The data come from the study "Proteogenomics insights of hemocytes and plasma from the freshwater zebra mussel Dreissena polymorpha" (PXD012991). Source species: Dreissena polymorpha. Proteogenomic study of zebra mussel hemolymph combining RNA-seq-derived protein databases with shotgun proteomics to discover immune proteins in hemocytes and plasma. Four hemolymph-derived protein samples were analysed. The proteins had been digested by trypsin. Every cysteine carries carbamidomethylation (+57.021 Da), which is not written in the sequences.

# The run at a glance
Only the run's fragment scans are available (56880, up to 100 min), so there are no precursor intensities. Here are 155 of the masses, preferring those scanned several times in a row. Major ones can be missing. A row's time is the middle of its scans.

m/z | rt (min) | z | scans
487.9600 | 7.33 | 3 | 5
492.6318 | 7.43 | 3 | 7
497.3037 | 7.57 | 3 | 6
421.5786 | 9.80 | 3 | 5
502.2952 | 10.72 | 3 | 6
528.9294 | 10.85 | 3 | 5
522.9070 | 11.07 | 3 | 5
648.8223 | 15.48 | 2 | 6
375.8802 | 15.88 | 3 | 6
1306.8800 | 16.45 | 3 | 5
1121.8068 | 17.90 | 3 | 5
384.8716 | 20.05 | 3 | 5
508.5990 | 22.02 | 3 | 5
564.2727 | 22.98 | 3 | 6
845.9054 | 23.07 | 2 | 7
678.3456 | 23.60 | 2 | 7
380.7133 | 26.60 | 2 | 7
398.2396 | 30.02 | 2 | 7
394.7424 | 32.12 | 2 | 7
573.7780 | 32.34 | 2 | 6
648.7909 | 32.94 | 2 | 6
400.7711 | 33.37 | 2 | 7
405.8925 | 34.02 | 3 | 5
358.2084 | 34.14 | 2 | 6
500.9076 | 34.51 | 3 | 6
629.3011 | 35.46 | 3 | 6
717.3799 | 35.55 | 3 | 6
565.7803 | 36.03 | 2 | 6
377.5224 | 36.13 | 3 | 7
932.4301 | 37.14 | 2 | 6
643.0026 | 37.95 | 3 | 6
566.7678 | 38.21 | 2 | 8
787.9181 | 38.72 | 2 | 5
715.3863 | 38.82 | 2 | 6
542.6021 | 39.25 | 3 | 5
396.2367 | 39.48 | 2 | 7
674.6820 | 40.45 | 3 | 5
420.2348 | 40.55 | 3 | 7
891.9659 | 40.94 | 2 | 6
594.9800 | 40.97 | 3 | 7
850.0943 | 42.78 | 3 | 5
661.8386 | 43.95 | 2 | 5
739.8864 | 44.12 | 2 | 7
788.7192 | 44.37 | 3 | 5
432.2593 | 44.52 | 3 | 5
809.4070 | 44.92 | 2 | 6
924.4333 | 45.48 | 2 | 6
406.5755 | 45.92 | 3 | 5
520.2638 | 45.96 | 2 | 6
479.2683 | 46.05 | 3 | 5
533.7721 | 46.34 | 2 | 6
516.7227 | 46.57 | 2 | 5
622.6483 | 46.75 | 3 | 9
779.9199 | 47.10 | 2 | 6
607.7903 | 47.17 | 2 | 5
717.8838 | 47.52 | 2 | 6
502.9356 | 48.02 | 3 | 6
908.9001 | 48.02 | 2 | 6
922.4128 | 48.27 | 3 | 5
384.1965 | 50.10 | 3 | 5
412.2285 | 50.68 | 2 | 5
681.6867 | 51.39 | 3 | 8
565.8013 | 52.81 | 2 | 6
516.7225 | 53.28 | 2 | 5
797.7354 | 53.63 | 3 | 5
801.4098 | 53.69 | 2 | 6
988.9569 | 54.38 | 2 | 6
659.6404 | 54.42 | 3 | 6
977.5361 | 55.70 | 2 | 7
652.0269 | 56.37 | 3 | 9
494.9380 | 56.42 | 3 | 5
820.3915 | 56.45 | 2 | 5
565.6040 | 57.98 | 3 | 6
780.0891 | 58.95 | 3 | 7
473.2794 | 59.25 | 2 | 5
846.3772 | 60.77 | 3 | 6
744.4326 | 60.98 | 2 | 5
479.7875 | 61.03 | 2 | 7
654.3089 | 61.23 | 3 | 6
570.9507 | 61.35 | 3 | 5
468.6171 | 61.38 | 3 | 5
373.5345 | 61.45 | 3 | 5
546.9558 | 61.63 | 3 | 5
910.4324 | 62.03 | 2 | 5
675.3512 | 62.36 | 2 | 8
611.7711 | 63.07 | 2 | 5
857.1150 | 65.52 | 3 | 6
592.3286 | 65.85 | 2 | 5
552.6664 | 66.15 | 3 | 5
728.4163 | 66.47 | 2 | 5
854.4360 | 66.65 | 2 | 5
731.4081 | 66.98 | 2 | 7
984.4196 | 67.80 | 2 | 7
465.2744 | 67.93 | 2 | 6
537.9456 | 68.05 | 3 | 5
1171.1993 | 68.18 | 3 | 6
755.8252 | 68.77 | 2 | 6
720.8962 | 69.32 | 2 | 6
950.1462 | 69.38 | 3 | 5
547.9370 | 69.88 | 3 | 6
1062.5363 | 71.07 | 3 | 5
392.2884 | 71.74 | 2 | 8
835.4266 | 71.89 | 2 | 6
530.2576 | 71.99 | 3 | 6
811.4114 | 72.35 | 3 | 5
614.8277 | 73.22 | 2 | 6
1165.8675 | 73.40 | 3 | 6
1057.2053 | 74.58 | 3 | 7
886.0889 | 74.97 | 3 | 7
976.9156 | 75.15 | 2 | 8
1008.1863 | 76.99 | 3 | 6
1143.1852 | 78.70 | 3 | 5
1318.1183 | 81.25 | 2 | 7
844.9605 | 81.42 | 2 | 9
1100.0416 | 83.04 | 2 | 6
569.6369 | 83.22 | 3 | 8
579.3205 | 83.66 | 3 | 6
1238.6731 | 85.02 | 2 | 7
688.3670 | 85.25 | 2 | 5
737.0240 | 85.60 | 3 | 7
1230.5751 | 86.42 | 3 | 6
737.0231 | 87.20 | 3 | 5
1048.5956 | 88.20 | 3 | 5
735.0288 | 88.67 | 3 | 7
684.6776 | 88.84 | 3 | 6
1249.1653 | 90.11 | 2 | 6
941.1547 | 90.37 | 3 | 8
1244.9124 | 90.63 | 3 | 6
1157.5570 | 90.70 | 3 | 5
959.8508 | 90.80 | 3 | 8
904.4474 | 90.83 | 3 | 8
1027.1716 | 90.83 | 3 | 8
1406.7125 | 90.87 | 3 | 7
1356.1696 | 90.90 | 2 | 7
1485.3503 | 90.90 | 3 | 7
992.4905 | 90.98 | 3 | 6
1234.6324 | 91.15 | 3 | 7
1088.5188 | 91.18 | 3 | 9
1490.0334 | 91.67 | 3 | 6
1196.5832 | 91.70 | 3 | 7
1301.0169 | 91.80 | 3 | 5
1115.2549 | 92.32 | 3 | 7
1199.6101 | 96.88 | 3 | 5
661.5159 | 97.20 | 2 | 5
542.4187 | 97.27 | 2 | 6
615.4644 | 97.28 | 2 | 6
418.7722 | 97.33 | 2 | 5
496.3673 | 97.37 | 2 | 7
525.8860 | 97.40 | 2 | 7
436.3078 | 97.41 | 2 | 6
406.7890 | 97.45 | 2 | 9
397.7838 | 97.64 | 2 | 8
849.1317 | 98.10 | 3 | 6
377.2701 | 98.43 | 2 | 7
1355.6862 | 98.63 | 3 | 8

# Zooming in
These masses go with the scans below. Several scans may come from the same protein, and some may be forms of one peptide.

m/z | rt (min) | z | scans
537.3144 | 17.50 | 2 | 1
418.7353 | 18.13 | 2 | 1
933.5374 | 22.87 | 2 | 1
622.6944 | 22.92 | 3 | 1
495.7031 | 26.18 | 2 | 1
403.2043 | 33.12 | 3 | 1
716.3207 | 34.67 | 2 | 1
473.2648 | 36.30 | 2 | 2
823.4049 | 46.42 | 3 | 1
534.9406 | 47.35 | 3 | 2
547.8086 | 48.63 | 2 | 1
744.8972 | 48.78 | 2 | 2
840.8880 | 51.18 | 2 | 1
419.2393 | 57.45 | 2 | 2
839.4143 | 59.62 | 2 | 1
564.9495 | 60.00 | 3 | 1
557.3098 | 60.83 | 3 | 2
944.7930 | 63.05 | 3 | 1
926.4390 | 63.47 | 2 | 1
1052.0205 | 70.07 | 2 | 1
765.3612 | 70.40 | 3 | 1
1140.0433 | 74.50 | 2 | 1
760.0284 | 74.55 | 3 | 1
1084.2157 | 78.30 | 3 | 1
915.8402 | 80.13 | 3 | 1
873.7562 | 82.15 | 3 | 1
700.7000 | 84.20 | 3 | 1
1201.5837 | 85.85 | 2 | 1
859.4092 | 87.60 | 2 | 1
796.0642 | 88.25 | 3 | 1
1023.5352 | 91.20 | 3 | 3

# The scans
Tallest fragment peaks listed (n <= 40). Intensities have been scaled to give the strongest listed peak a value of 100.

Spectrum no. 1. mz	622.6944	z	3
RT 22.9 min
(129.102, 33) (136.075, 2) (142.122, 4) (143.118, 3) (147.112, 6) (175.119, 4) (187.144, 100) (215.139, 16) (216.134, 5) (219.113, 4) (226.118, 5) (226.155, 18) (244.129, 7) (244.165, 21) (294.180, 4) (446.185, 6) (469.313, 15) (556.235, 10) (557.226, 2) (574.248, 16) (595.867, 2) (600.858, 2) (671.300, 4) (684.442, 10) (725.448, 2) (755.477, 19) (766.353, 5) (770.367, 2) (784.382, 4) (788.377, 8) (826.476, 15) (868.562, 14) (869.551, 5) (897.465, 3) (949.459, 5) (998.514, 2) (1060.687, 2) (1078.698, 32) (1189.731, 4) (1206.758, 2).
Proposed sequence: TISDDKQPLLASKPKPK
Est. probability: 0.99
Not ruled out: n/a
Peaks accounted for: 129.102: y(1)-H2O, 147.112: y(1), 187.144: a(2), 215.139: b(2), 216.134: int SK, 226.118: int QP, 226.155: y(2)-H2O, 244.129: int DK, 244.165: y(2), 446.185: int SDDK, 469.313: y(4), 684.442: y(6), 725.448: y(13)(2+), 755.477: y(7), 770.367: b(7)-H2O, 788.377: b(7), 826.476: y(15)(2+), 868.562: y(8), 998.514: b(9), 1060.687: y(10)-H2O, 1078.698: y(10), 1189.731: y(11)-NH3, 1206.758: y(11)

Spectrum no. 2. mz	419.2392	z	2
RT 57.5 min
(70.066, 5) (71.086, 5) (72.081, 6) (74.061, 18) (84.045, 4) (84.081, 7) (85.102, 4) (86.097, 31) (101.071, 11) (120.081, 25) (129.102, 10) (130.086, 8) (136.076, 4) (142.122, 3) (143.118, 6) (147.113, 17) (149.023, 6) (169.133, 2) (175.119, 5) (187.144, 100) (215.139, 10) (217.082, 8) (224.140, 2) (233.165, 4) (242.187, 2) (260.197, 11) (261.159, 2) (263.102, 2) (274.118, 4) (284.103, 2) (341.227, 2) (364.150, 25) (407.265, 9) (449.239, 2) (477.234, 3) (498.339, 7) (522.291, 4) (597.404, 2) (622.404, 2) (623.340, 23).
Proposed sequence: TLTDFIK
Est. probability: 0.90
Not ruled out: n/a
Peaks accounted for: 74.061: a(1), 84.081: K-NH3 immonium, 86.097: L/I immonium, 120.081: F immonium, 129.102: y(1)-H2O, 130.086: y(1)-NH3, 147.113: y(1), 187.144: a(2), 215.139: b(2), 217.082: int TD, 233.165: int FI-CO, 242.187: y(2)-H2O, 260.197: y(2), 261.159: int FI, 263.102: int DF, 364.150: int TDF, 407.265: y(3), 477.234: int LTDF, 522.291: y(4), 623.340: y(5)

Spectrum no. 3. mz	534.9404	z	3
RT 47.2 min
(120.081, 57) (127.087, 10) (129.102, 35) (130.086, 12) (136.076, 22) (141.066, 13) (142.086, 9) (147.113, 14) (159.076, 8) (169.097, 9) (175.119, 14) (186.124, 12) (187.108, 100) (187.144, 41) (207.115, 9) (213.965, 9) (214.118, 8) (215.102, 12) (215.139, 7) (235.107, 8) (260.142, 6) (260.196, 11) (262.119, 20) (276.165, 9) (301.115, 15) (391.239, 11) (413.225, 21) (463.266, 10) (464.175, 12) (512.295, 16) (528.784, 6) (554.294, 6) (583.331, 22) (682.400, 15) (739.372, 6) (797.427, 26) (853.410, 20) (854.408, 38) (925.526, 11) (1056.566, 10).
Proposed sequence: ADFNVMKDVAVHTR
Est. probability: 0.99
Not ruled out: n/a
Peaks accounted for: 120.081: F immonium, 159.076: a(2), 175.119: y(1), 207.115: y(3)(2+), 276.165: y(2), 413.225: y(3), 463.266: y(8)(2+), 512.295: y(4), 528.784: y(9)(2+), 583.331: y(5), 682.400: y(6), 797.427: y(7), 925.526: y(8), 1056.566: y(9)

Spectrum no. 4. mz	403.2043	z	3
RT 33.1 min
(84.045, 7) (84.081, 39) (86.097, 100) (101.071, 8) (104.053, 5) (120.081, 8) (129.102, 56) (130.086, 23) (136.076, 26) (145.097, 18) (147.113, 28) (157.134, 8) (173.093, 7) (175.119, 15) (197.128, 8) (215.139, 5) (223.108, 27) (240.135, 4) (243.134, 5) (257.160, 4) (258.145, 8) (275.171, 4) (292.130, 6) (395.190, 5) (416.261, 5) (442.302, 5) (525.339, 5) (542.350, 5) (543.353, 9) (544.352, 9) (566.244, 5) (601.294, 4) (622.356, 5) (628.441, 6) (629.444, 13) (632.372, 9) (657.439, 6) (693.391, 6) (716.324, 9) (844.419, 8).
Proposed sequence: ISYKDYYQK
Est. probability: 0.99
Not ruled out: n/a
Peaks accounted for: 84.045: Q-NH3 immonium, 84.081: K-NH3 immonium, 86.097: L/I immonium, 101.071: Q immonium, 129.102: y(1)-H2O, 130.086: y(1)-NH3, 136.076: Y immonium, 147.113: y(1), 257.160: y(2)-H2O, 258.145: y(2)-NH3, 275.171: y(2), 601.294: y(4), 716.324: y(5), 844.419: y(6)

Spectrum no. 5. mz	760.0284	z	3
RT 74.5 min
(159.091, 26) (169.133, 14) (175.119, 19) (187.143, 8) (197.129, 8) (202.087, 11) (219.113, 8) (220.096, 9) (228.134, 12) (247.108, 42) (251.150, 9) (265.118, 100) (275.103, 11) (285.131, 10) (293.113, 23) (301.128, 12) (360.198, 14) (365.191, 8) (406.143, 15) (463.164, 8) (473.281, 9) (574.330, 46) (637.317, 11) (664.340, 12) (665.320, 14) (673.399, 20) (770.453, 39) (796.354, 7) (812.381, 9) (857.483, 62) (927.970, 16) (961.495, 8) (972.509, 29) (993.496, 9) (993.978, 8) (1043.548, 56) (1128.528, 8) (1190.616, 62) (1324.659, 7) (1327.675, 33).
Proposed sequence: EYMGGWNLHFADSPVTINAR
Est. probability: 0.99
Not ruled out: n/a
Peaks accounted for: 159.091: W immonium, 169.133: int PV-CO, 175.119: y(1), 197.129: int PV, 219.113: int FA, 228.134: int NL, 251.150: int LH, 265.118: a(2), 275.103: b(2)-H2O, 293.113: b(2), 301.128: int WN, 360.198: y(3), 365.191: int NLH, 406.143: b(3)-H2O, 463.164: b(4)-H2O, 473.281: y(4), 574.330: y(5), 664.340: y(12)(2+), 673.399: y(6), 770.453: y(7), 857.483: y(8), 927.970: y(17)(2+), 972.509: y(9), 1043.548: y(10), 1190.616: y(11), 1327.675: y(12)

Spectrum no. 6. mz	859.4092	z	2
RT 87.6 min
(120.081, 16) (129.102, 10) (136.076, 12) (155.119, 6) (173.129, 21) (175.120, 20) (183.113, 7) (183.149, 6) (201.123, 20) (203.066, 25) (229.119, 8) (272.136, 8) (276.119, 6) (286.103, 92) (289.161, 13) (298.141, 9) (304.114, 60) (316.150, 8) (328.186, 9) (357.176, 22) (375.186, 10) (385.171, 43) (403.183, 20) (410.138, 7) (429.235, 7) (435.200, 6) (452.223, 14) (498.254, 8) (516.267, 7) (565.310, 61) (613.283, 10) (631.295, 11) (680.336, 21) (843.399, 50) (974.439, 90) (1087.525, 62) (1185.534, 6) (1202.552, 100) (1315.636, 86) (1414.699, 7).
Proposed sequence: SDTVLDIMYDLYNR
Est. probability: 0.99
Not ruled out: n/a
Peaks accounted for: 136.076: Y immonium, 173.129: int TV-CO, 175.120: y(1), 183.113: int TV-H2O, 201.123: int TV, 203.066: b(2), 229.119: int LD, 272.136: y(2)-NH3, 276.119: a(3), 286.103: b(3)-H2O, 289.161: y(2), 298.141: int DTV-H2O, 304.114: b(3), 316.150: int DTV, 328.186: int VLD, 375.186: a(4), 385.171: b(4)-H2O, 403.183: b(4), 410.138: int MYD, 429.235: int DTVL, 435.200: y(3)-NH3, 452.223: y(3), 498.254: b(5)-H2O, 516.267: b(5), 565.310: y(4), 613.283: b(6)-H2O, 631.295: b(6), 680.336: y(5), 843.399: y(6), 974.439: y(7), 1087.525: y(8), 1185.534: y(9)-NH3, 1202.552: y(9), 1315.636: y(10), 1414.699: y(11)

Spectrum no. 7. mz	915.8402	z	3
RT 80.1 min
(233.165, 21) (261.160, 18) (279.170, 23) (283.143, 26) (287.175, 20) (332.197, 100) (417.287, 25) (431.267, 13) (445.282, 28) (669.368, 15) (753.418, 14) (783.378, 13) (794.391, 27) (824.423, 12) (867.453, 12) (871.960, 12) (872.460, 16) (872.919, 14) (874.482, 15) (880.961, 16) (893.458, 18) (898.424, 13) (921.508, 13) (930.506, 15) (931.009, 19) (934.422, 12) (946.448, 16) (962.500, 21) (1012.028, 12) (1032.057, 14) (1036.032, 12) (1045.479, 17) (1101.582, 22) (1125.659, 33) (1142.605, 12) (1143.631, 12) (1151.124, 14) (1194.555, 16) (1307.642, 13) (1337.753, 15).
Proposed sequence: LAFLVGQSIHRDPAIELSDKLYFL
Est. probability: 0.90
Not ruled out: n/a
Peaks accounted for: 261.160: y(2)-H2O, 279.170: y(2), 332.197: b(3), 417.287: a(4), 431.267: int AFLV, 445.282: b(4), 669.368: b(12)(2+), 753.418: b(14)(2+), 867.453: y(7)-H2O, 874.482: b(16)(2+), 931.009: b(17)(2+), 1032.057: b(19)(2+), 1101.582: y(19)(2+), 1142.605: y(20)-NH3(2+), 1143.631: b(21)-H2O(2+), 1151.124: y(20)(2+), 1337.753: b(12)

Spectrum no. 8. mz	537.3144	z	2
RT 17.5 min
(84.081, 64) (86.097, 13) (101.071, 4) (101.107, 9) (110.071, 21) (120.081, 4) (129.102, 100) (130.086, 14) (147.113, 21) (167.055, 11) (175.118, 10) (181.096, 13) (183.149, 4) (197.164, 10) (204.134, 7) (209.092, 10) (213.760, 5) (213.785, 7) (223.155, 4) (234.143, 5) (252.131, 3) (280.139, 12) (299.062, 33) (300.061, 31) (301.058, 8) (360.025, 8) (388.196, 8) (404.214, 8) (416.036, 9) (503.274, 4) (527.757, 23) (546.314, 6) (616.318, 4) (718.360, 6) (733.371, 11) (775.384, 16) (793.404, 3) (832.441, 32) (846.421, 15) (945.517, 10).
Proposed sequence: KIVTEVQEK
Est. probability: 0.99
Not ruled out: n/a
Peaks accounted for: 84.081: K-NH3 immonium, 86.097: L/I immonium, 101.071: Q immonium, 101.107: a(1), 129.102: y(1)-H2O, 130.086: y(1)-NH3, 147.113: y(1), 404.214: y(3), 503.274: y(4), 733.371: y(6), 832.441: y(7), 945.517: y(8)

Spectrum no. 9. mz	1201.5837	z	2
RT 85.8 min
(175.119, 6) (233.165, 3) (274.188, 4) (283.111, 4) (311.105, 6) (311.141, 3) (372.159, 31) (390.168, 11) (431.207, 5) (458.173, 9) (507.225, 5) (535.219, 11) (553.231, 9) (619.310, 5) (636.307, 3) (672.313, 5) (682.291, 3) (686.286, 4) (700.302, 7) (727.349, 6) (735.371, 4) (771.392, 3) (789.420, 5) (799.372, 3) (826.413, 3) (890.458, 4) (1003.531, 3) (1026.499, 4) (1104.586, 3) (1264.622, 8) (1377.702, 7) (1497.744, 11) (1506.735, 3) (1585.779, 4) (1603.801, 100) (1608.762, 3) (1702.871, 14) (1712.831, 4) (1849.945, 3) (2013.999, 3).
Proposed sequence: EIM[Oxidation]YFVPELCTLTGLSEEVR
Est. probability: 0.99
Not ruled out: n/a
Peaks accounted for: 175.119: y(1), 274.188: y(2), 283.111: int M[Oxidation]Y-CO, 311.105: int M[Oxidation]Y, 311.141: int YF, 372.159: b(3)-H2O, 390.168: b(3), 458.173: int M[Oxidation]YF, 535.219: b(4)-H2O, 553.231: b(4), 619.310: y(5), 636.307: b(5)-CH4SO, 682.291: b(5)-H2O, 700.302: b(5), 735.371: b(6)-CH4SO, 771.392: y(7)-H2O, 789.420: y(7), 799.372: b(6), 890.458: y(8), 1003.531: y(9), 1104.586: y(10), 1264.622: y(11), 1377.702: y(12), 1506.735: y(13), 1585.779: y(14)-H2O, 1603.801: y(14), 1702.871: y(15), 1849.945: y(16)

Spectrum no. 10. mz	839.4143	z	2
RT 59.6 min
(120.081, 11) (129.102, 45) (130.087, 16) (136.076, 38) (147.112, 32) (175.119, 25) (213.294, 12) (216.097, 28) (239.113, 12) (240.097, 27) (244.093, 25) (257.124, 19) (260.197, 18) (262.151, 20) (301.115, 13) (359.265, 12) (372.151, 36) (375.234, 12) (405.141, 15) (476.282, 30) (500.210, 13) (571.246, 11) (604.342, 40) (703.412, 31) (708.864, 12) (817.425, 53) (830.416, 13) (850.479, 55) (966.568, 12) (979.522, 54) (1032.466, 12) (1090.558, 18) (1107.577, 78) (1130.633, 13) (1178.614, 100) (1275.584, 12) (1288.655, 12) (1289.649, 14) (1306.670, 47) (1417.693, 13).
Proposed sequence: NEQQAQEFVQTLSR
Est. probability: 0.99
Not ruled out: n/a
Peaks accounted for: 120.081: F immonium, 175.119: y(1), 216.097: a(2), 244.093: b(2), 257.124: int QQ, 262.151: y(2), 372.151: b(3), 375.234: y(3), 476.282: y(4), 500.210: b(4), 571.246: b(5), 604.342: y(5), 703.412: y(6), 708.864: y(12)-H2O(2+), 830.416: p-H2O(2+), 850.479: y(7), 979.522: y(8), 1090.558: y(9)-NH3, 1107.577: y(9), 1178.614: y(10), 1288.655: y(11)-H2O, 1289.649: y(11)-NH3, 1306.670: y(11), 1417.693: y(12)-NH3

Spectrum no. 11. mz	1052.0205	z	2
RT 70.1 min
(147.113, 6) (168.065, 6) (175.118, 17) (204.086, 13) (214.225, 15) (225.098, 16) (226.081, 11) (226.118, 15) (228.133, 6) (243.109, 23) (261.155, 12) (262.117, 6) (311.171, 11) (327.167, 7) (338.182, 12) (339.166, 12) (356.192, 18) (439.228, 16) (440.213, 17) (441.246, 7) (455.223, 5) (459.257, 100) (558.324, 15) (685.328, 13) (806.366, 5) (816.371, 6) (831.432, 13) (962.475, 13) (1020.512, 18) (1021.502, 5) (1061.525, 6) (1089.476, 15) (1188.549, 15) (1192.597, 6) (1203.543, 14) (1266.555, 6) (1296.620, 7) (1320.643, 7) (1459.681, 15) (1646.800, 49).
Proposed sequence: QNLTPQTQMVMCIVPTNK
Est. probability: 0.99
Not ruled out: n/a
Peaks accounted for: 147.113: y(1), 225.098: b(2)-H2O, 226.081: b(2)-NH3, 226.118: int PQ, 228.133: int NL, 243.109: b(2), 261.155: y(2), 327.167: int TPQ, 338.182: b(3)-H2O, 339.166: b(3)-NH3, 356.192: b(3), 439.228: b(4)-H2O, 440.213: b(4)-NH3, 441.246: y(4)-H2O, 455.223: int PQTQ, 459.257: y(4), 558.324: y(5), 685.328: int PQTQMV, 831.432: y(7), 962.475: y(8), 1192.597: y(10), 1320.643: y(11), 1646.800: y(14)

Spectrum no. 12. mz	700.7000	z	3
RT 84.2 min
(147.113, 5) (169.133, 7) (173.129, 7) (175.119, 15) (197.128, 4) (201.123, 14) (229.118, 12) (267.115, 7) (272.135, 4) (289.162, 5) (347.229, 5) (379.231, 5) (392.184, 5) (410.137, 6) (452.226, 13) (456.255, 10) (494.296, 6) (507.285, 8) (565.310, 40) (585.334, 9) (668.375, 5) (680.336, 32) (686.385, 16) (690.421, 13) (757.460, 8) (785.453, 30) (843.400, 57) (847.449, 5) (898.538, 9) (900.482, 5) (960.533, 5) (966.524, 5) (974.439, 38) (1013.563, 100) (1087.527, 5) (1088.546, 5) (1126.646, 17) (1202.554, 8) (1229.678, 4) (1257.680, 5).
Against scan 6, this peptide measures about 382.27 Da heavier. Shared peaks include that scan's y(2), y(3), y(4), y(5), y(6), y(7), y(8) and y(9). Moved by the same mass: that scan's b(2) to 585.334 (b(5) here), b(3) to 686.385 (b(6) here), b(4) to 785.453 (b(7) here), b(5) to 898.538 (b(8) here), b(6) to 1013.563 (b(9) here).
Proposed sequence: ILRSDTVLDIMYDLYNR
Est. probability: 0.99
Not ruled out: n/a
Peaks accounted for: 173.129: int TV-CO, 175.119: y(1), 201.123: int TV, 229.118: int LD, 272.135: y(2)-NH3, 289.162: y(2), 392.184: int YDL, 410.137: int MYD, 452.226: y(3), 507.285: b(9)(2+), 565.310: y(4), 585.334: b(5), 668.375: b(6)-H2O, 680.336: y(5), 686.385: b(6), 757.460: a(7), 785.453: b(7), 843.400: y(6), 898.538: b(8), 974.439: y(7), 1013.563: b(9), 1087.527: y(8), 1126.646: b(10), 1202.554: y(9), 1257.680: b(11)

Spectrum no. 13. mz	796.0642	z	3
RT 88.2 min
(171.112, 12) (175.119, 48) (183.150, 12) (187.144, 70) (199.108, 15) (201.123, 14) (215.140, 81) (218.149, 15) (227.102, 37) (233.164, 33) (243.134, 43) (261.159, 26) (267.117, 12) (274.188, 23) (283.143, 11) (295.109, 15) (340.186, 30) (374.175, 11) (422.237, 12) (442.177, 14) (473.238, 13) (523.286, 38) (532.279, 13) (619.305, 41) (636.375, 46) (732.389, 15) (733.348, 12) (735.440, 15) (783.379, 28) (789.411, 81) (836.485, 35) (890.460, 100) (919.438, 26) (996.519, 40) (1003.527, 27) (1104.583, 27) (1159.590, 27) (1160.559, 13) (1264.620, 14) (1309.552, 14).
Against scan 9, this peptide measures about 15.98 Da lighter. Recurring here: that scan's y(1), y(2), y(5), y(7), y(8), y(10) and y(11). Shifted by that mass: that scan's b(3) to 374.175, b(6) to 783.379.
Proposed sequence: EIMYFVPELCTLTGLSEEVR
Est. probability: 0.99
Not ruled out: n/a
Peaks accounted for: 171.112: int GL, 175.119: y(1), 199.108: int PE-CO, 201.123: int LS, 215.140: a(2), 227.102: int PE, 243.134: b(2), 267.117: int MY-CO, 274.188: y(2), 295.109: int MY, 340.186: int PEL, 374.175: b(3), 442.177: int MYF, 473.238: int FVPE, 619.305: y(5), 732.389: y(6), 783.379: b(6), 789.411: y(7), 890.460: y(8), 1104.583: y(10), 1264.620: y(11)
Further peaks fit a co-eluting peptide: IFETLCGYAGLYCTVLTGFAK (3+, m/z 795.39): 218.149: y(2), 261.159: b(2), 422.237: y(4), 523.286: y(5), 636.375: y(6), 735.440: y(7), 836.485: y(8), 996.519: y(9), 1159.590: y(10)

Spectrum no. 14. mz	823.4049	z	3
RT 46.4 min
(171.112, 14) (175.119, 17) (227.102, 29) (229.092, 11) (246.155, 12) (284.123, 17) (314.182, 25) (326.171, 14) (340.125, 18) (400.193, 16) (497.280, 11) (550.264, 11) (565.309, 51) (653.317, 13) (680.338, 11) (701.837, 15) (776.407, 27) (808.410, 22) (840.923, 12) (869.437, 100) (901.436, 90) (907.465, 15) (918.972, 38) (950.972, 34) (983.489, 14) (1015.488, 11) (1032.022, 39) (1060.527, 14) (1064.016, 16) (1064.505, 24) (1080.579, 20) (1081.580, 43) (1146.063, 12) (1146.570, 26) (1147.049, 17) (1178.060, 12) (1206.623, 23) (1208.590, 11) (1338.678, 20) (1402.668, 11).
Proposed sequence: LGGGGPEVGEGRPPPGM[Oxidation]AGVDIYNR
Est. probability: 0.99
Not ruled out: n/a
Peaks accounted for: 171.112: b(2), 175.119: y(1), 227.102: int PE, 229.092: int GGGG, 284.123: int GPE, 326.171: int PEV, 400.193: int GEGR, 550.264: b(7)-H2O, 565.309: y(4), 653.317: y(12)(2+), 680.338: y(5), 701.837: y(13)(2+), 776.407: y(15)-CH4SO(2+), 808.410: y(15)(2+), 869.437: y(17)-CH4SO(2+), 901.436: y(17)(2+), 907.465: y(8), 918.972: y(18)-CH4SO(2+), 950.972: y(18)(2+), 983.489: y(19)-CH4SO(2+), 1015.488: y(19)(2+), 1032.022: y(20)-CH4SO(2+), 1064.016: y(20)(2+), 1146.063: y(24)-CH4SO(2+), 1146.570: y(24)-CH4SO(2+)+i, 1178.060: y(24)(2+), 1338.678: y(13)-CH4SO, 1402.668: y(13)

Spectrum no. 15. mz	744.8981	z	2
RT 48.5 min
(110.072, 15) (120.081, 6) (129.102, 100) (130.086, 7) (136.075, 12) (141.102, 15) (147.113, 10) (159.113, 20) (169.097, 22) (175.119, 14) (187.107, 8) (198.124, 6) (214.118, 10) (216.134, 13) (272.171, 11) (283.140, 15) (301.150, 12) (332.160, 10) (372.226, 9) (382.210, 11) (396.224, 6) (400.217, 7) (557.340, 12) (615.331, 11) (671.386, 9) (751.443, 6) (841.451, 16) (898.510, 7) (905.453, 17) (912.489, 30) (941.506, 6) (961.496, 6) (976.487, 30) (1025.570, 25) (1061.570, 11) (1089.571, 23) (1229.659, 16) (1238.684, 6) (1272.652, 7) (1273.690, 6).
Proposed sequence: SVGGVIASM[Oxidation]NPALTR
Est. probability: 0.99
Not ruled out: n/a
Peaks accounted for: 159.113: a(2), 169.097: b(2)-H2O, 175.119: y(1), 187.107: b(2), 214.118: int VGG, 216.134: a(3), 283.140: b(4)-H2O, 301.150: b(4), 372.226: y(3)-NH3, 382.210: b(5)-H2O, 396.224: int NPAL, 400.217: b(5), 557.340: y(5), 671.386: y(6), 841.451: y(8)-CH4SO, 905.453: y(8), 912.489: y(9)-CH4SO, 976.487: y(9), 1025.570: y(10)-CH4SO, 1089.571: y(10), 1238.684: y(13)-CH4SO

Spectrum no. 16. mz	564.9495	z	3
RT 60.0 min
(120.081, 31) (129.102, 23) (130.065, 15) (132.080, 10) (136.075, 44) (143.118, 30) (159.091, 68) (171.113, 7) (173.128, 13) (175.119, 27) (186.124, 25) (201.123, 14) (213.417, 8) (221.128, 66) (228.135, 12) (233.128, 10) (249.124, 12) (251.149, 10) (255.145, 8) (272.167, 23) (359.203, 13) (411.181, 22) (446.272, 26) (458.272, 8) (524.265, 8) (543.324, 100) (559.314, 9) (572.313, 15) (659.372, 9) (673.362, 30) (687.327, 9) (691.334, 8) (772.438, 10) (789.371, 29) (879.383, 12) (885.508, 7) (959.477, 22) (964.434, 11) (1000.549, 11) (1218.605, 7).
Proposed sequence: LCHLYYNWPGTIR
Est. probability: 0.99
Not ruled out: n/a
Peaks accounted for: 136.075: Y immonium, 159.091: W immonium, 175.119: y(1), 186.124: y(3)-H2O(2+), 251.149: int HL, 272.167: y(5)(2+), 411.181: b(3), 446.272: y(4), 524.265: b(4), 543.324: y(5), 687.327: b(5), 964.434: b(7)
Further peaks fit a co-eluting peptide: TFSLDKDLVTNVSPR (3+, m/z 564.64): 249.124: b(2), 359.203: y(3), 458.272: y(4), 572.313: y(5), 673.362: y(6)

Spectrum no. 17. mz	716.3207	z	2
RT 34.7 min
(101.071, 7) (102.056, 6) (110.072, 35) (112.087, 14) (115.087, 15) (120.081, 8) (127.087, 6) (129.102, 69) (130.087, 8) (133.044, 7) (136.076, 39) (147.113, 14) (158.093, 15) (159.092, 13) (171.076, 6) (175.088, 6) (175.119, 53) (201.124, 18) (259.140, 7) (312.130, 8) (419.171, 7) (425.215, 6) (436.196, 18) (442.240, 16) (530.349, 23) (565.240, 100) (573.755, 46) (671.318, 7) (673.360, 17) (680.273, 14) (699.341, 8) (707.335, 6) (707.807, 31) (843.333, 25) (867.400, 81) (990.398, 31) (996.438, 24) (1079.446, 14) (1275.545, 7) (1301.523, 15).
Proposed sequence: LGDRFYDECTR
Est. probability: 0.99
Not ruled out: n/a
Peaks accounted for: 102.056: E immonium, 112.087: R-NH3 immonium, 120.081: F immonium, 133.044: C(cam) immonium, 136.076: Y immonium, 158.093: y(1)-NH3, 175.119: y(1), 259.140: y(2)-NH3, 419.171: y(3)-NH3, 425.215: b(4)-NH3, 436.196: y(3), 442.240: b(4), 565.240: y(4), 573.755: y(8)(2+), 680.273: y(5), 707.807: p-NH3(2+), 843.333: y(6), 867.400: b(7), 990.398: y(7), 996.438: b(8), 1301.523: y(10)-NH3

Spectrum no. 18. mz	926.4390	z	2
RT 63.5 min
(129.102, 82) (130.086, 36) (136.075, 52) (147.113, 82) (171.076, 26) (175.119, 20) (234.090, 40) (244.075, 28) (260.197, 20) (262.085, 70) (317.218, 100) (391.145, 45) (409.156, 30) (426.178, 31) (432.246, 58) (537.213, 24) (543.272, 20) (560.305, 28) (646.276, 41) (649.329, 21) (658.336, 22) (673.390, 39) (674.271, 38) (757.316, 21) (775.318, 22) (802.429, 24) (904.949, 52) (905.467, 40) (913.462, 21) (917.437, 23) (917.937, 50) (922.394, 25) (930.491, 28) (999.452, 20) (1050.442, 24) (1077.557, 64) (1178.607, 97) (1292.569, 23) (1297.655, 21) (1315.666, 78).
Proposed sequence: CTFQHTFQELQDGLK
Est. probability: 0.99
Not ruled out: n/a
Peaks accounted for: 129.102: y(1)-H2O, 130.086: y(1)-NH3, 147.113: y(1), 234.090: a(2), 244.075: b(2)-H2O, 260.197: y(2), 262.085: b(2), 317.218: y(3), 391.145: b(3)-H2O, 409.156: b(3), 432.246: y(4), 537.213: b(4), 543.272: y(5)-NH3, 560.305: y(5), 646.276: a(5), 649.329: y(11)-H2O(2+), 658.336: y(11)(2+), 673.390: y(6), 674.271: b(5), 757.316: b(6)-H2O, 775.318: b(6), 802.429: y(7), 913.462: y(8)-NH3, 917.437: p-H2O(2+), 917.937: p-H2O(2+)+i, 922.394: b(7), 930.491: y(8), 1050.442: b(8), 1077.557: y(9), 1178.607: y(10), 1292.569: b(10), 1297.655: y(11)-H2O, 1315.666: y(11)

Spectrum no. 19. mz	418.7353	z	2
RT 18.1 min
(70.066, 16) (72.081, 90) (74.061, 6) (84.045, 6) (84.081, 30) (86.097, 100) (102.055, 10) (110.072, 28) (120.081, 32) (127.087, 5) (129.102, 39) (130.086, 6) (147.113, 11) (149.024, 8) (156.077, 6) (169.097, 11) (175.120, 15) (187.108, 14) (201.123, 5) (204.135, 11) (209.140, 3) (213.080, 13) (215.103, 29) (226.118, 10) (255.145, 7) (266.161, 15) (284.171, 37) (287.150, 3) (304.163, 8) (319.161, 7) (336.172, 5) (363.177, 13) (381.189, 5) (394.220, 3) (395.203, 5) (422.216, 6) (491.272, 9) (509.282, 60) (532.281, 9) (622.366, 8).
Proposed sequence: VDIPQHK
Est. probability: 0.98
Not ruled out: n/a
Peaks accounted for: 70.066: P immonium, 72.081: V immonium, 84.045: Q-NH3 immonium, 84.081: K-NH3 immonium, 86.097: L/I immonium, 110.072: H immonium, 129.102: y(1)-H2O, 130.086: y(1)-NH3, 147.113: y(1), 187.108: a(2), 215.103: b(2), 226.118: int PQ, 255.145: y(4)(2+), 266.161: y(2)-H2O, 284.171: y(2), 363.177: int PQH, 394.220: y(3)-H2O, 395.203: y(3)-NH3, 491.272: y(4)-H2O, 509.282: y(4), 622.366: y(5)

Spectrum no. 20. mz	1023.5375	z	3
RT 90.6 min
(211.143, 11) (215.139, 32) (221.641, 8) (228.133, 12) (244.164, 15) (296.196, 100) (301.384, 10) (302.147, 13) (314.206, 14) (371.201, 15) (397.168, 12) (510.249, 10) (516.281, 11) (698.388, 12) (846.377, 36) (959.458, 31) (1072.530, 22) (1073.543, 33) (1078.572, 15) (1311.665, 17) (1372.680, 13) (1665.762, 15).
Proposed sequence: LTVMPGFITSILQYESNVLLSCDISHK via the M+3 peak
Est. probability: 0.75
Not ruled out: LTVMPGFITSILQYESN[Deamidated]VLLSCDISHK via the M+2 peak - 0.05
A deamidated peptide is hard to tell from a heavier isotope of the unmodified one.
Peaks accounted for (top candidate): 215.139: b(2), 296.196: b(3)-H2O, 302.147: int PGF, 314.206: b(3), 371.201: y(3), 516.281: int PGFIT, 846.377: y(7), 959.458: y(8), 1072.530: y(9), 1073.543: y(9)+i, 1372.680: y(12)

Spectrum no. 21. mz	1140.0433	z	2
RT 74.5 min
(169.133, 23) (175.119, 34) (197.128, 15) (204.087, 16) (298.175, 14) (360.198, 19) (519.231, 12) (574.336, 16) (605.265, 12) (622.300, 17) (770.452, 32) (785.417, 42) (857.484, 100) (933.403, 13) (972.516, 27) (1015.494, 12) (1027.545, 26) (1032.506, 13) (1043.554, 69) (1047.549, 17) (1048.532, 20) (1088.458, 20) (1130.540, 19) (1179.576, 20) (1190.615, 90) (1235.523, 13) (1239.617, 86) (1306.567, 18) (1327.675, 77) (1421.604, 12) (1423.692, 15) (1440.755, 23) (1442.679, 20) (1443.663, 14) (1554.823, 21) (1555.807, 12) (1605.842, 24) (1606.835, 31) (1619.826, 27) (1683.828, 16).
Proposed sequence: EYMGGWNLHFADSPVTINAR via the M+1 peak
Est. probability: 0.99
Not ruled out: n/a
Peaks accounted for: 169.133: int PV-CO, 175.119: y(1), 197.128: int PV, 298.175: int PVT, 360.198: y(3), 574.336: y(5), 770.452: y(7), 857.484: y(8), 933.403: b(8)-H2O, 972.516: y(9), 1043.554: y(10), 1088.458: b(9), 1130.540: p-H2O(2+), 1190.615: y(11), 1235.523: b(10), 1306.567: b(11), 1327.675: y(12), 1421.604: b(12), 1440.755: y(13), 1554.823: y(14)

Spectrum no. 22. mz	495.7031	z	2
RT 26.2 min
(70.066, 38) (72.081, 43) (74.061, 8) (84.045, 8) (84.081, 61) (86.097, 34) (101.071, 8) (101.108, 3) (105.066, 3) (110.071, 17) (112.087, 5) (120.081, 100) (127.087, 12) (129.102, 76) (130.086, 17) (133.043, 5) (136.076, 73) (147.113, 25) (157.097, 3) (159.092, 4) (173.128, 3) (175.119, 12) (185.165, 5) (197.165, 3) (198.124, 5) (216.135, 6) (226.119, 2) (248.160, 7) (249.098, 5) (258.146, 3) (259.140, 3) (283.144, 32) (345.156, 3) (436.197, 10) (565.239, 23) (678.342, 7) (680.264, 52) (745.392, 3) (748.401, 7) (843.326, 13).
Against scan 17, this peptide measures about 441.24 Da lighter. The peaks in common include that scan's y(1), y(3), y(4), y(5) and y(6).
Proposed sequence: FYDECTR
Est. probability: 0.99
Not ruled out: n/a
Peaks accounted for: 74.061: T immonium, 84.045: E-H2O immonium, 112.087: R-NH3 immonium, 120.081: F immonium, 133.043: C(cam) immonium, 136.076: Y immonium, 175.119: y(1), 259.140: y(2)-NH3, 283.144: a(2), 436.197: y(3), 565.239: y(4), 680.264: y(5), 843.326: y(6)

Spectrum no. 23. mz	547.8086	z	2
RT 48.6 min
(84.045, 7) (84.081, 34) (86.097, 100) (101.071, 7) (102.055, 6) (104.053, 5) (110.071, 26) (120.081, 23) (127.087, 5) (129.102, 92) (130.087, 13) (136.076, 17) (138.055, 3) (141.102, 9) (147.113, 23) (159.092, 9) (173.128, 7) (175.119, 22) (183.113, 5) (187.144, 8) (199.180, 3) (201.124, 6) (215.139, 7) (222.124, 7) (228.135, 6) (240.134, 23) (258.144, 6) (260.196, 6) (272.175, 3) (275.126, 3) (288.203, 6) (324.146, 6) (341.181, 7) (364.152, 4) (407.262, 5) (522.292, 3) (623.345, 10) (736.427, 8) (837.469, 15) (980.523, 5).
Compared with scan 2, the neutral mass is about 257.14 Da heavier. The peaks in common include scan 2's y(1), y(2), y(3), y(4) and y(5).
Proposed sequence: EKTLTDFIK
Est. probability: 0.99
Not ruled out: n/a
Peaks accounted for: 84.045: E-H2O immonium, 84.081: K-NH3 immonium, 86.097: L/I immonium, 102.055: a(1), 120.081: F immonium, 129.102: y(1)-H2O, 130.087: y(1)-NH3, 147.113: y(1), 187.144: int TL-CO, 215.139: int TL, 240.134: b(2)-H2O, 258.144: b(2), 260.196: y(2), 341.181: b(3)-H2O, 364.152: int TDF, 407.262: y(3), 522.292: y(4), 623.345: y(5), 736.427: y(6), 837.469: y(7)

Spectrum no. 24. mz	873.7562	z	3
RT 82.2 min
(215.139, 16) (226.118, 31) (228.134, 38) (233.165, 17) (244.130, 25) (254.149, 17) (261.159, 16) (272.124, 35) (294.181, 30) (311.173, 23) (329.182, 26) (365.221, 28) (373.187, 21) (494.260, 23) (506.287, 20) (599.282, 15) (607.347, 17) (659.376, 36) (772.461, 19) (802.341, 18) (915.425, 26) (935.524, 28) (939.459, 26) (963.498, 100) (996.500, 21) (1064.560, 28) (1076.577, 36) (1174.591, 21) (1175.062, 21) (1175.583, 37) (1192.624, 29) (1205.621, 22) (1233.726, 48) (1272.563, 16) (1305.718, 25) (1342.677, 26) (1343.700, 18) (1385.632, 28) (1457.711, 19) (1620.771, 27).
Proposed sequence: DGVGDGQLSAVYDHELPQMLEAFK
Est. probability: 0.90
Not ruled out: n/a
Peaks accounted for: 244.130: a(3), 272.124: b(3), 294.181: y(2), 365.221: y(3), 494.260: y(4), 599.282: int PQMLE, 607.347: y(5), 939.459: y(16)(2+), 963.498: y(8), 1076.577: y(9), 1205.621: y(10), 1342.677: y(11), 1457.711: y(12), 1620.771: y(13)
Further peaks fit a co-eluting peptide: VQTLLQEYLGGVELGK (2+, m/z 873.98): 228.134: b(2), 329.182: b(3), 659.376: y(7), 772.461: y(8), 935.524: y(9), 1064.560: y(10), 1192.624: y(11)

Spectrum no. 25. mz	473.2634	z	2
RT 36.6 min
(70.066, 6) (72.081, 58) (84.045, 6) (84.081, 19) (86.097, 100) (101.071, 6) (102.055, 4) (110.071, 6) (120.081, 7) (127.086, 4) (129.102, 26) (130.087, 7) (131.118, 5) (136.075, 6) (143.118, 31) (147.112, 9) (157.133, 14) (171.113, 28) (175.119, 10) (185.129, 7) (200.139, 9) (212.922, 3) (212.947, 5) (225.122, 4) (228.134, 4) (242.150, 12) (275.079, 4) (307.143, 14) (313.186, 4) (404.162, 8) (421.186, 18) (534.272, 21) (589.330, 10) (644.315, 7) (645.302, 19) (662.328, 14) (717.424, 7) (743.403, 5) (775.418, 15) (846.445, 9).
Proposed sequence: VAIQLNCK
Est. probability: 0.85
Not ruled out: VAIQINCK - 0.15
Leucine and isoleucine cannot be told apart here.
Peaks accounted for (top candidate): 72.081: V immonium, 84.045: Q-NH3 immonium, 84.081: K-NH3 immonium, 86.097: L/I immonium, 101.071: Q immonium, 129.102: y(1)-H2O, 130.087: y(1)-NH3, 143.118: a(2), 147.112: y(1), 157.133: int AI-CO, 171.113: b(2), 185.129: int AI, 200.139: int LN-CO, 228.134: int LN, 242.150: int IQ, 275.079: int NC, 307.143: y(2), 313.186: int AIQ, 404.162: y(3)-NH3, 421.186: y(3), 534.272: y(4), 645.302: y(5)-NH3, 662.328: y(5), 775.418: y(6), 846.445: y(7)

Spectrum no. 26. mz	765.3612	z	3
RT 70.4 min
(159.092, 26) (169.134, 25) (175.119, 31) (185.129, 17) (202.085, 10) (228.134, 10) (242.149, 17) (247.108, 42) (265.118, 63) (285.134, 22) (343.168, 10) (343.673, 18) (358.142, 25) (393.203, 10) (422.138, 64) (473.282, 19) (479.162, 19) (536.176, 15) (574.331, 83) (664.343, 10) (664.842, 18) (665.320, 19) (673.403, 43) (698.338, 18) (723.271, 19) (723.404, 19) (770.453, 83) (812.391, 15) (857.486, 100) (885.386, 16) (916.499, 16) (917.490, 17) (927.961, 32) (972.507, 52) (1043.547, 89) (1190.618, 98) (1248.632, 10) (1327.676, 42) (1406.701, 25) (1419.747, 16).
Compared with scan 5, this peptide measures about 16.00 Da heavier. Recurring here: that scan's y(7), y(8), y(9), y(10), y(11), y(12), y(12)(2+) and y(17)(2+).
Proposed sequence: EYM[Oxidation]GGWNLHFADSPVTINAR
Est. probability: 0.99
Not ruled out: n/a
Peaks accounted for: 159.092: W immonium, 175.119: y(1), 228.134: int NL, 265.118: a(2), 285.134: int HF, 422.138: b(3)-H2O, 473.282: y(4), 479.162: b(4)-H2O, 536.176: b(5)-H2O, 574.331: y(5), 664.343: y(12)(2+), 673.403: y(6), 770.453: y(7), 857.486: y(8), 927.961: y(17)(2+), 972.507: y(9), 1043.547: y(10), 1190.618: y(11), 1327.676: y(12)

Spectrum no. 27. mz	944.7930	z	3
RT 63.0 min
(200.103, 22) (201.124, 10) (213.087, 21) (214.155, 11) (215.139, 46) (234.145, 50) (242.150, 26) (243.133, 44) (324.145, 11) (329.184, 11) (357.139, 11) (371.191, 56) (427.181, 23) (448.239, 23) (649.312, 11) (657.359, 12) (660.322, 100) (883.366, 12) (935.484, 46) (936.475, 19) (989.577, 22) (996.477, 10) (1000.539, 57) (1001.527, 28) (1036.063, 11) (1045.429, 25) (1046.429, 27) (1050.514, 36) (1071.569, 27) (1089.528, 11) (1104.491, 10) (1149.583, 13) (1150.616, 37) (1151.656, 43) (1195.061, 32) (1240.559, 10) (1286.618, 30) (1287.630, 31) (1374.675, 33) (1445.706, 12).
Proposed sequence: LEQAPDWHLYQYHVDFKPDVDSK via the M+2 peak
Est. probability: 0.90
Not ruled out: n/a
Peaks accounted for: 200.103: int QA, 213.087: int PD, 215.139: a(2), 234.145: y(2), 243.133: b(2), 324.145: int WH, 371.191: b(3), 427.181: int PDVD, 448.239: y(4), 649.312: int PDWHL, 660.322: y(6), 935.484: y(8), 1050.514: y(9), 1149.583: y(10), 1195.061: y(19)(2+), 1286.618: y(11), 1287.630: y(11)+i

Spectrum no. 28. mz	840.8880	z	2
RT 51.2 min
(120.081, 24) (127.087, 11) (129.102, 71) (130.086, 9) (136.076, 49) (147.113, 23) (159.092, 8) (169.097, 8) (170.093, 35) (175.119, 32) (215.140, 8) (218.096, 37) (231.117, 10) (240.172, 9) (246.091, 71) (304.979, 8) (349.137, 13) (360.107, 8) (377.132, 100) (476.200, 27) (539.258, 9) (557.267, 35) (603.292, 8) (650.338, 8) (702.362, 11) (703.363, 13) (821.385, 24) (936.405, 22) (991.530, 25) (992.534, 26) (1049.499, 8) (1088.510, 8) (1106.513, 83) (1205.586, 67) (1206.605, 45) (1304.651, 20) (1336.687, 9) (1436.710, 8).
Proposed sequence: NMMVVGIDTYHDSAK
Est. probability: 0.99
Not ruled out: n/a
Peaks accounted for: 129.102: y(1)-H2O, 130.086: y(1)-NH3, 136.076: Y immonium, 147.113: y(1), 218.096: a(2), 231.117: int MV, 246.091: b(2), 349.137: a(3), 360.107: b(3)-NH3, 377.132: b(3), 476.200: b(4), 539.258: y(5)-H2O, 557.267: y(5), 603.292: y(11)(2+), 821.385: y(7), 936.405: y(8), 1049.499: y(9), 1088.510: y(10)-H2O, 1106.513: y(10), 1205.586: y(11), 1304.651: y(12)

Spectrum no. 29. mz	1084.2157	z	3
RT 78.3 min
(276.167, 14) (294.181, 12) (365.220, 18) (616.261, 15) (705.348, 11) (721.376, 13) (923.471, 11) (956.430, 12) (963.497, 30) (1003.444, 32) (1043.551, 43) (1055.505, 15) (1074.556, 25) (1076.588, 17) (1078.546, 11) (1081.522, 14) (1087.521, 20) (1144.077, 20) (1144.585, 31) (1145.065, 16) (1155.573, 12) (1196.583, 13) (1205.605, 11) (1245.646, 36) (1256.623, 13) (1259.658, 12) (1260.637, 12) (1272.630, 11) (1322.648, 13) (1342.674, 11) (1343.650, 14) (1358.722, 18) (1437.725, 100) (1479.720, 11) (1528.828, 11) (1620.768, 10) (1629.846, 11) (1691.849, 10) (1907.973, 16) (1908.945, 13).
Proposed sequence: IVVYRDGVGDGQLSAVYDHELPQMLEAFK via the M+1 peak
Est. probability: 0.90
Not ruled out: n/a
Peaks accounted for: 294.181: y(2), 365.220: y(3), 721.376: b(14)-H2O(2+), 963.497: y(8), 1074.556: b(10), 1076.588: y(9), 1087.521: b(20)(2+), 1144.077: b(21)(2+), 1144.585: b(21)(2+)+i, 1205.605: y(10), 1256.623: b(23)(2+), 1259.658: b(12), 1342.674: y(11), 1620.768: y(13), 1629.846: b(16), 1907.973: b(18)

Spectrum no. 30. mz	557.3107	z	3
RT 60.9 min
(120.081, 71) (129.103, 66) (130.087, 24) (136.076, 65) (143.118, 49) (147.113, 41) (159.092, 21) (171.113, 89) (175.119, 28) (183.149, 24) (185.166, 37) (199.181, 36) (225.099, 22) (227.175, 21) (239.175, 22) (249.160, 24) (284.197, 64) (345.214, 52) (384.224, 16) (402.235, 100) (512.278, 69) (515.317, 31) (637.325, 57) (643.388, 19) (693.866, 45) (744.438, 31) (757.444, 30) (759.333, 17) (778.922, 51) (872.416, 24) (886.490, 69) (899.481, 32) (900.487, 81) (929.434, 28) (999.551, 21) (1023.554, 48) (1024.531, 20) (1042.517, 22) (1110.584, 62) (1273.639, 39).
Proposed sequence: IGLLYSHEELLGPTK
Est. probability: 0.99
Not ruled out: n/a
Peaks accounted for: 129.103: y(1)-H2O, 130.087: y(1)-NH3, 136.076: Y immonium, 143.118: a(2), 147.113: y(1), 171.113: b(2), 199.181: int LL-CO, 225.099: int SH, 227.175: int LL, 249.160: y(5)-H2O(2+), 284.197: b(3), 345.214: y(3), 384.224: y(4)-H2O, 402.235: y(4), 512.278: y(9)(2+), 515.317: y(5), 637.325: y(11)(2+), 693.866: y(12)(2+), 757.444: y(7), 778.922: y(14)(2+), 886.490: y(8), 1023.554: y(9), 1042.517: b(9), 1110.584: y(10), 1273.639: y(11)

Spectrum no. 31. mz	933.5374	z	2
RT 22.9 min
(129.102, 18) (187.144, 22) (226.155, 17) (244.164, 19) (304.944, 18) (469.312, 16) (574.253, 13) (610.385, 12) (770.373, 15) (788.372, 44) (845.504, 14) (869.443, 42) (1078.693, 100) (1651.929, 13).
The same neutral mass as scan 1, in a different charge state and at about the same time. Shared peaks include that scan's b(7), y(2), y(4) and y(10).
Proposed sequence: TISDDKQPLLASKPKPK
Est. probability: 0.90
Not ruled out: n/a
Peaks accounted for: 129.102: y(1)-H2O, 187.144: a(2), 226.155: y(2)-H2O, 244.164: y(2), 469.312: y(4), 610.385: int PLLASK, 788.372: b(7), 1078.693: y(10), 1651.929: y(15)

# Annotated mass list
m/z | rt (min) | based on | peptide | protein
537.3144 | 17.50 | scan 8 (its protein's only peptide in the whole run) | KIVTEVQEK | VIT domain-containing protein (A0A9D4LUR3) (rests on one peptide)
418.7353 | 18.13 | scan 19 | VDIPQHK | Piwi (A0A9D4J1P3)
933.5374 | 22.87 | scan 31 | TISDDKQPLLASKPKPK | Piwi (A0A9D4J1P3)
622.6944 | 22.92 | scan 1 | TISDDKQPLLASKPKPK | Piwi (A0A9D4J1P3)
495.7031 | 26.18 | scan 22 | FYDECTR | Piwi (A0A9D4J1P3)
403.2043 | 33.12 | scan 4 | ISYKDYYQK | Piwi (A0A9D4J1P3)
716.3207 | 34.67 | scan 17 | LGDRFYDECTR | Piwi (A0A9D4J1P3)
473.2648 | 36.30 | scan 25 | VAIQLNCK | Piwi (A0A9D4J1P3)
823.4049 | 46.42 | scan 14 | LGGGGPEVGEGRPPPGM[Oxidation]AGVDIYNR | Piwi (A0A9D4J1P3)
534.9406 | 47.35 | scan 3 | ADFNVMKDVAVHTR | Piwi (A0A9D4J1P3)
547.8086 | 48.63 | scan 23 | EKTLTDFIK | Piwi (A0A9D4J1P3)
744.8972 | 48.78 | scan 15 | SVGGVIASM[Oxidation]NPALTR | Piwi (A0A9D4J1P3)
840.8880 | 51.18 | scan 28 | NMMVVGIDTYHDSAK | Piwi (A0A9D4J1P3)
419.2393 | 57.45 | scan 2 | TLTDFIK | Piwi (A0A9D4J1P3)
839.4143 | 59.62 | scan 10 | NEQQAQEFVQTLSR | Piwi (A0A9D4J1P3)
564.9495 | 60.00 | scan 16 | LCHLYYNWPGTIR | Piwi (A0A9D4J1P3)
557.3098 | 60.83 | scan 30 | IGLLYSHEELLGPTK | Piwi (A0A9D4J1P3)
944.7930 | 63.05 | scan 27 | LEQAPDWHLYQYHVDFKPDVDSK via the M+2 peak | Piwi (A0A9D4J1P3)
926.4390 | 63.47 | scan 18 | CTFQHTFQELQDGLK | Piwi (A0A9D4J1P3)
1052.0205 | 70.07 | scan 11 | QNLTPQTQMVMCIVPTNK | Piwi (A0A9D4J1P3)
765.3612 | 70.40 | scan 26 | EYM[Oxidation]GGWNLHFADSPVTINAR | Piwi (A0A9D4J1P3)
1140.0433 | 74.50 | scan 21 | EYMGGWNLHFADSPVTINAR via the M+1 peak | Piwi (A0A9D4J1P3)
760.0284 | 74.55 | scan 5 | EYMGGWNLHFADSPVTINAR | Piwi (A0A9D4J1P3)
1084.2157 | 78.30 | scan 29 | IVVYRDGVGDGQLSAVYDHELPQMLEAFK via the M+1 peak | Piwi (A0A9D4J1P3)
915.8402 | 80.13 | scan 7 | LAFLVGQSIHRDPAIELSDKLYFL | Piwi (A0A9D4J1P3)
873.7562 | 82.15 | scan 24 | DGVGDGQLSAVYDHELPQMLEAFK | Piwi (A0A9D4J1P3)
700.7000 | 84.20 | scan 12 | ILRSDTVLDIMYDLYNR | Piwi (A0A9D4J1P3)
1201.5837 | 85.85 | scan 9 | EIM[Oxidation]YFVPELCTLTGLSEEVR | Piwi (A0A9D4J1P3)
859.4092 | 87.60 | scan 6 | SDTVLDIMYDLYNR | Piwi (A0A9D4J1P3)
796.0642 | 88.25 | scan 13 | EIMYFVPELCTLTGLSEEVR | Piwi (A0A9D4J1P3)
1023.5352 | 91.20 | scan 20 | LTVMPGFITSILQYESNVLLSCDISHK via the M+3 peak (uncertain) | Piwi (A0A9D4J1P3)

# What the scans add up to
- Scans 1, 2, 3, 4, 5, 6, 7, 9, 10, 11, 12, 13, 14, 15, 16, 17, 18, 19, 20, 21, 22, 23, 24, 25, 26, 27, 28, 29, 30 and 31: 26 peptides of Piwi (DPMN_150059, A0A9D4J1P3). These scans cover residues 110-134, 188-210, 214-228, 307-368, 407-415, 420-436, 444-477, 484-492, 502-521, 570-583, 614-631, 671-678, 692-706, 710-724, 729-743, 764-792, 883-895 and 906-929 of its 929 residues.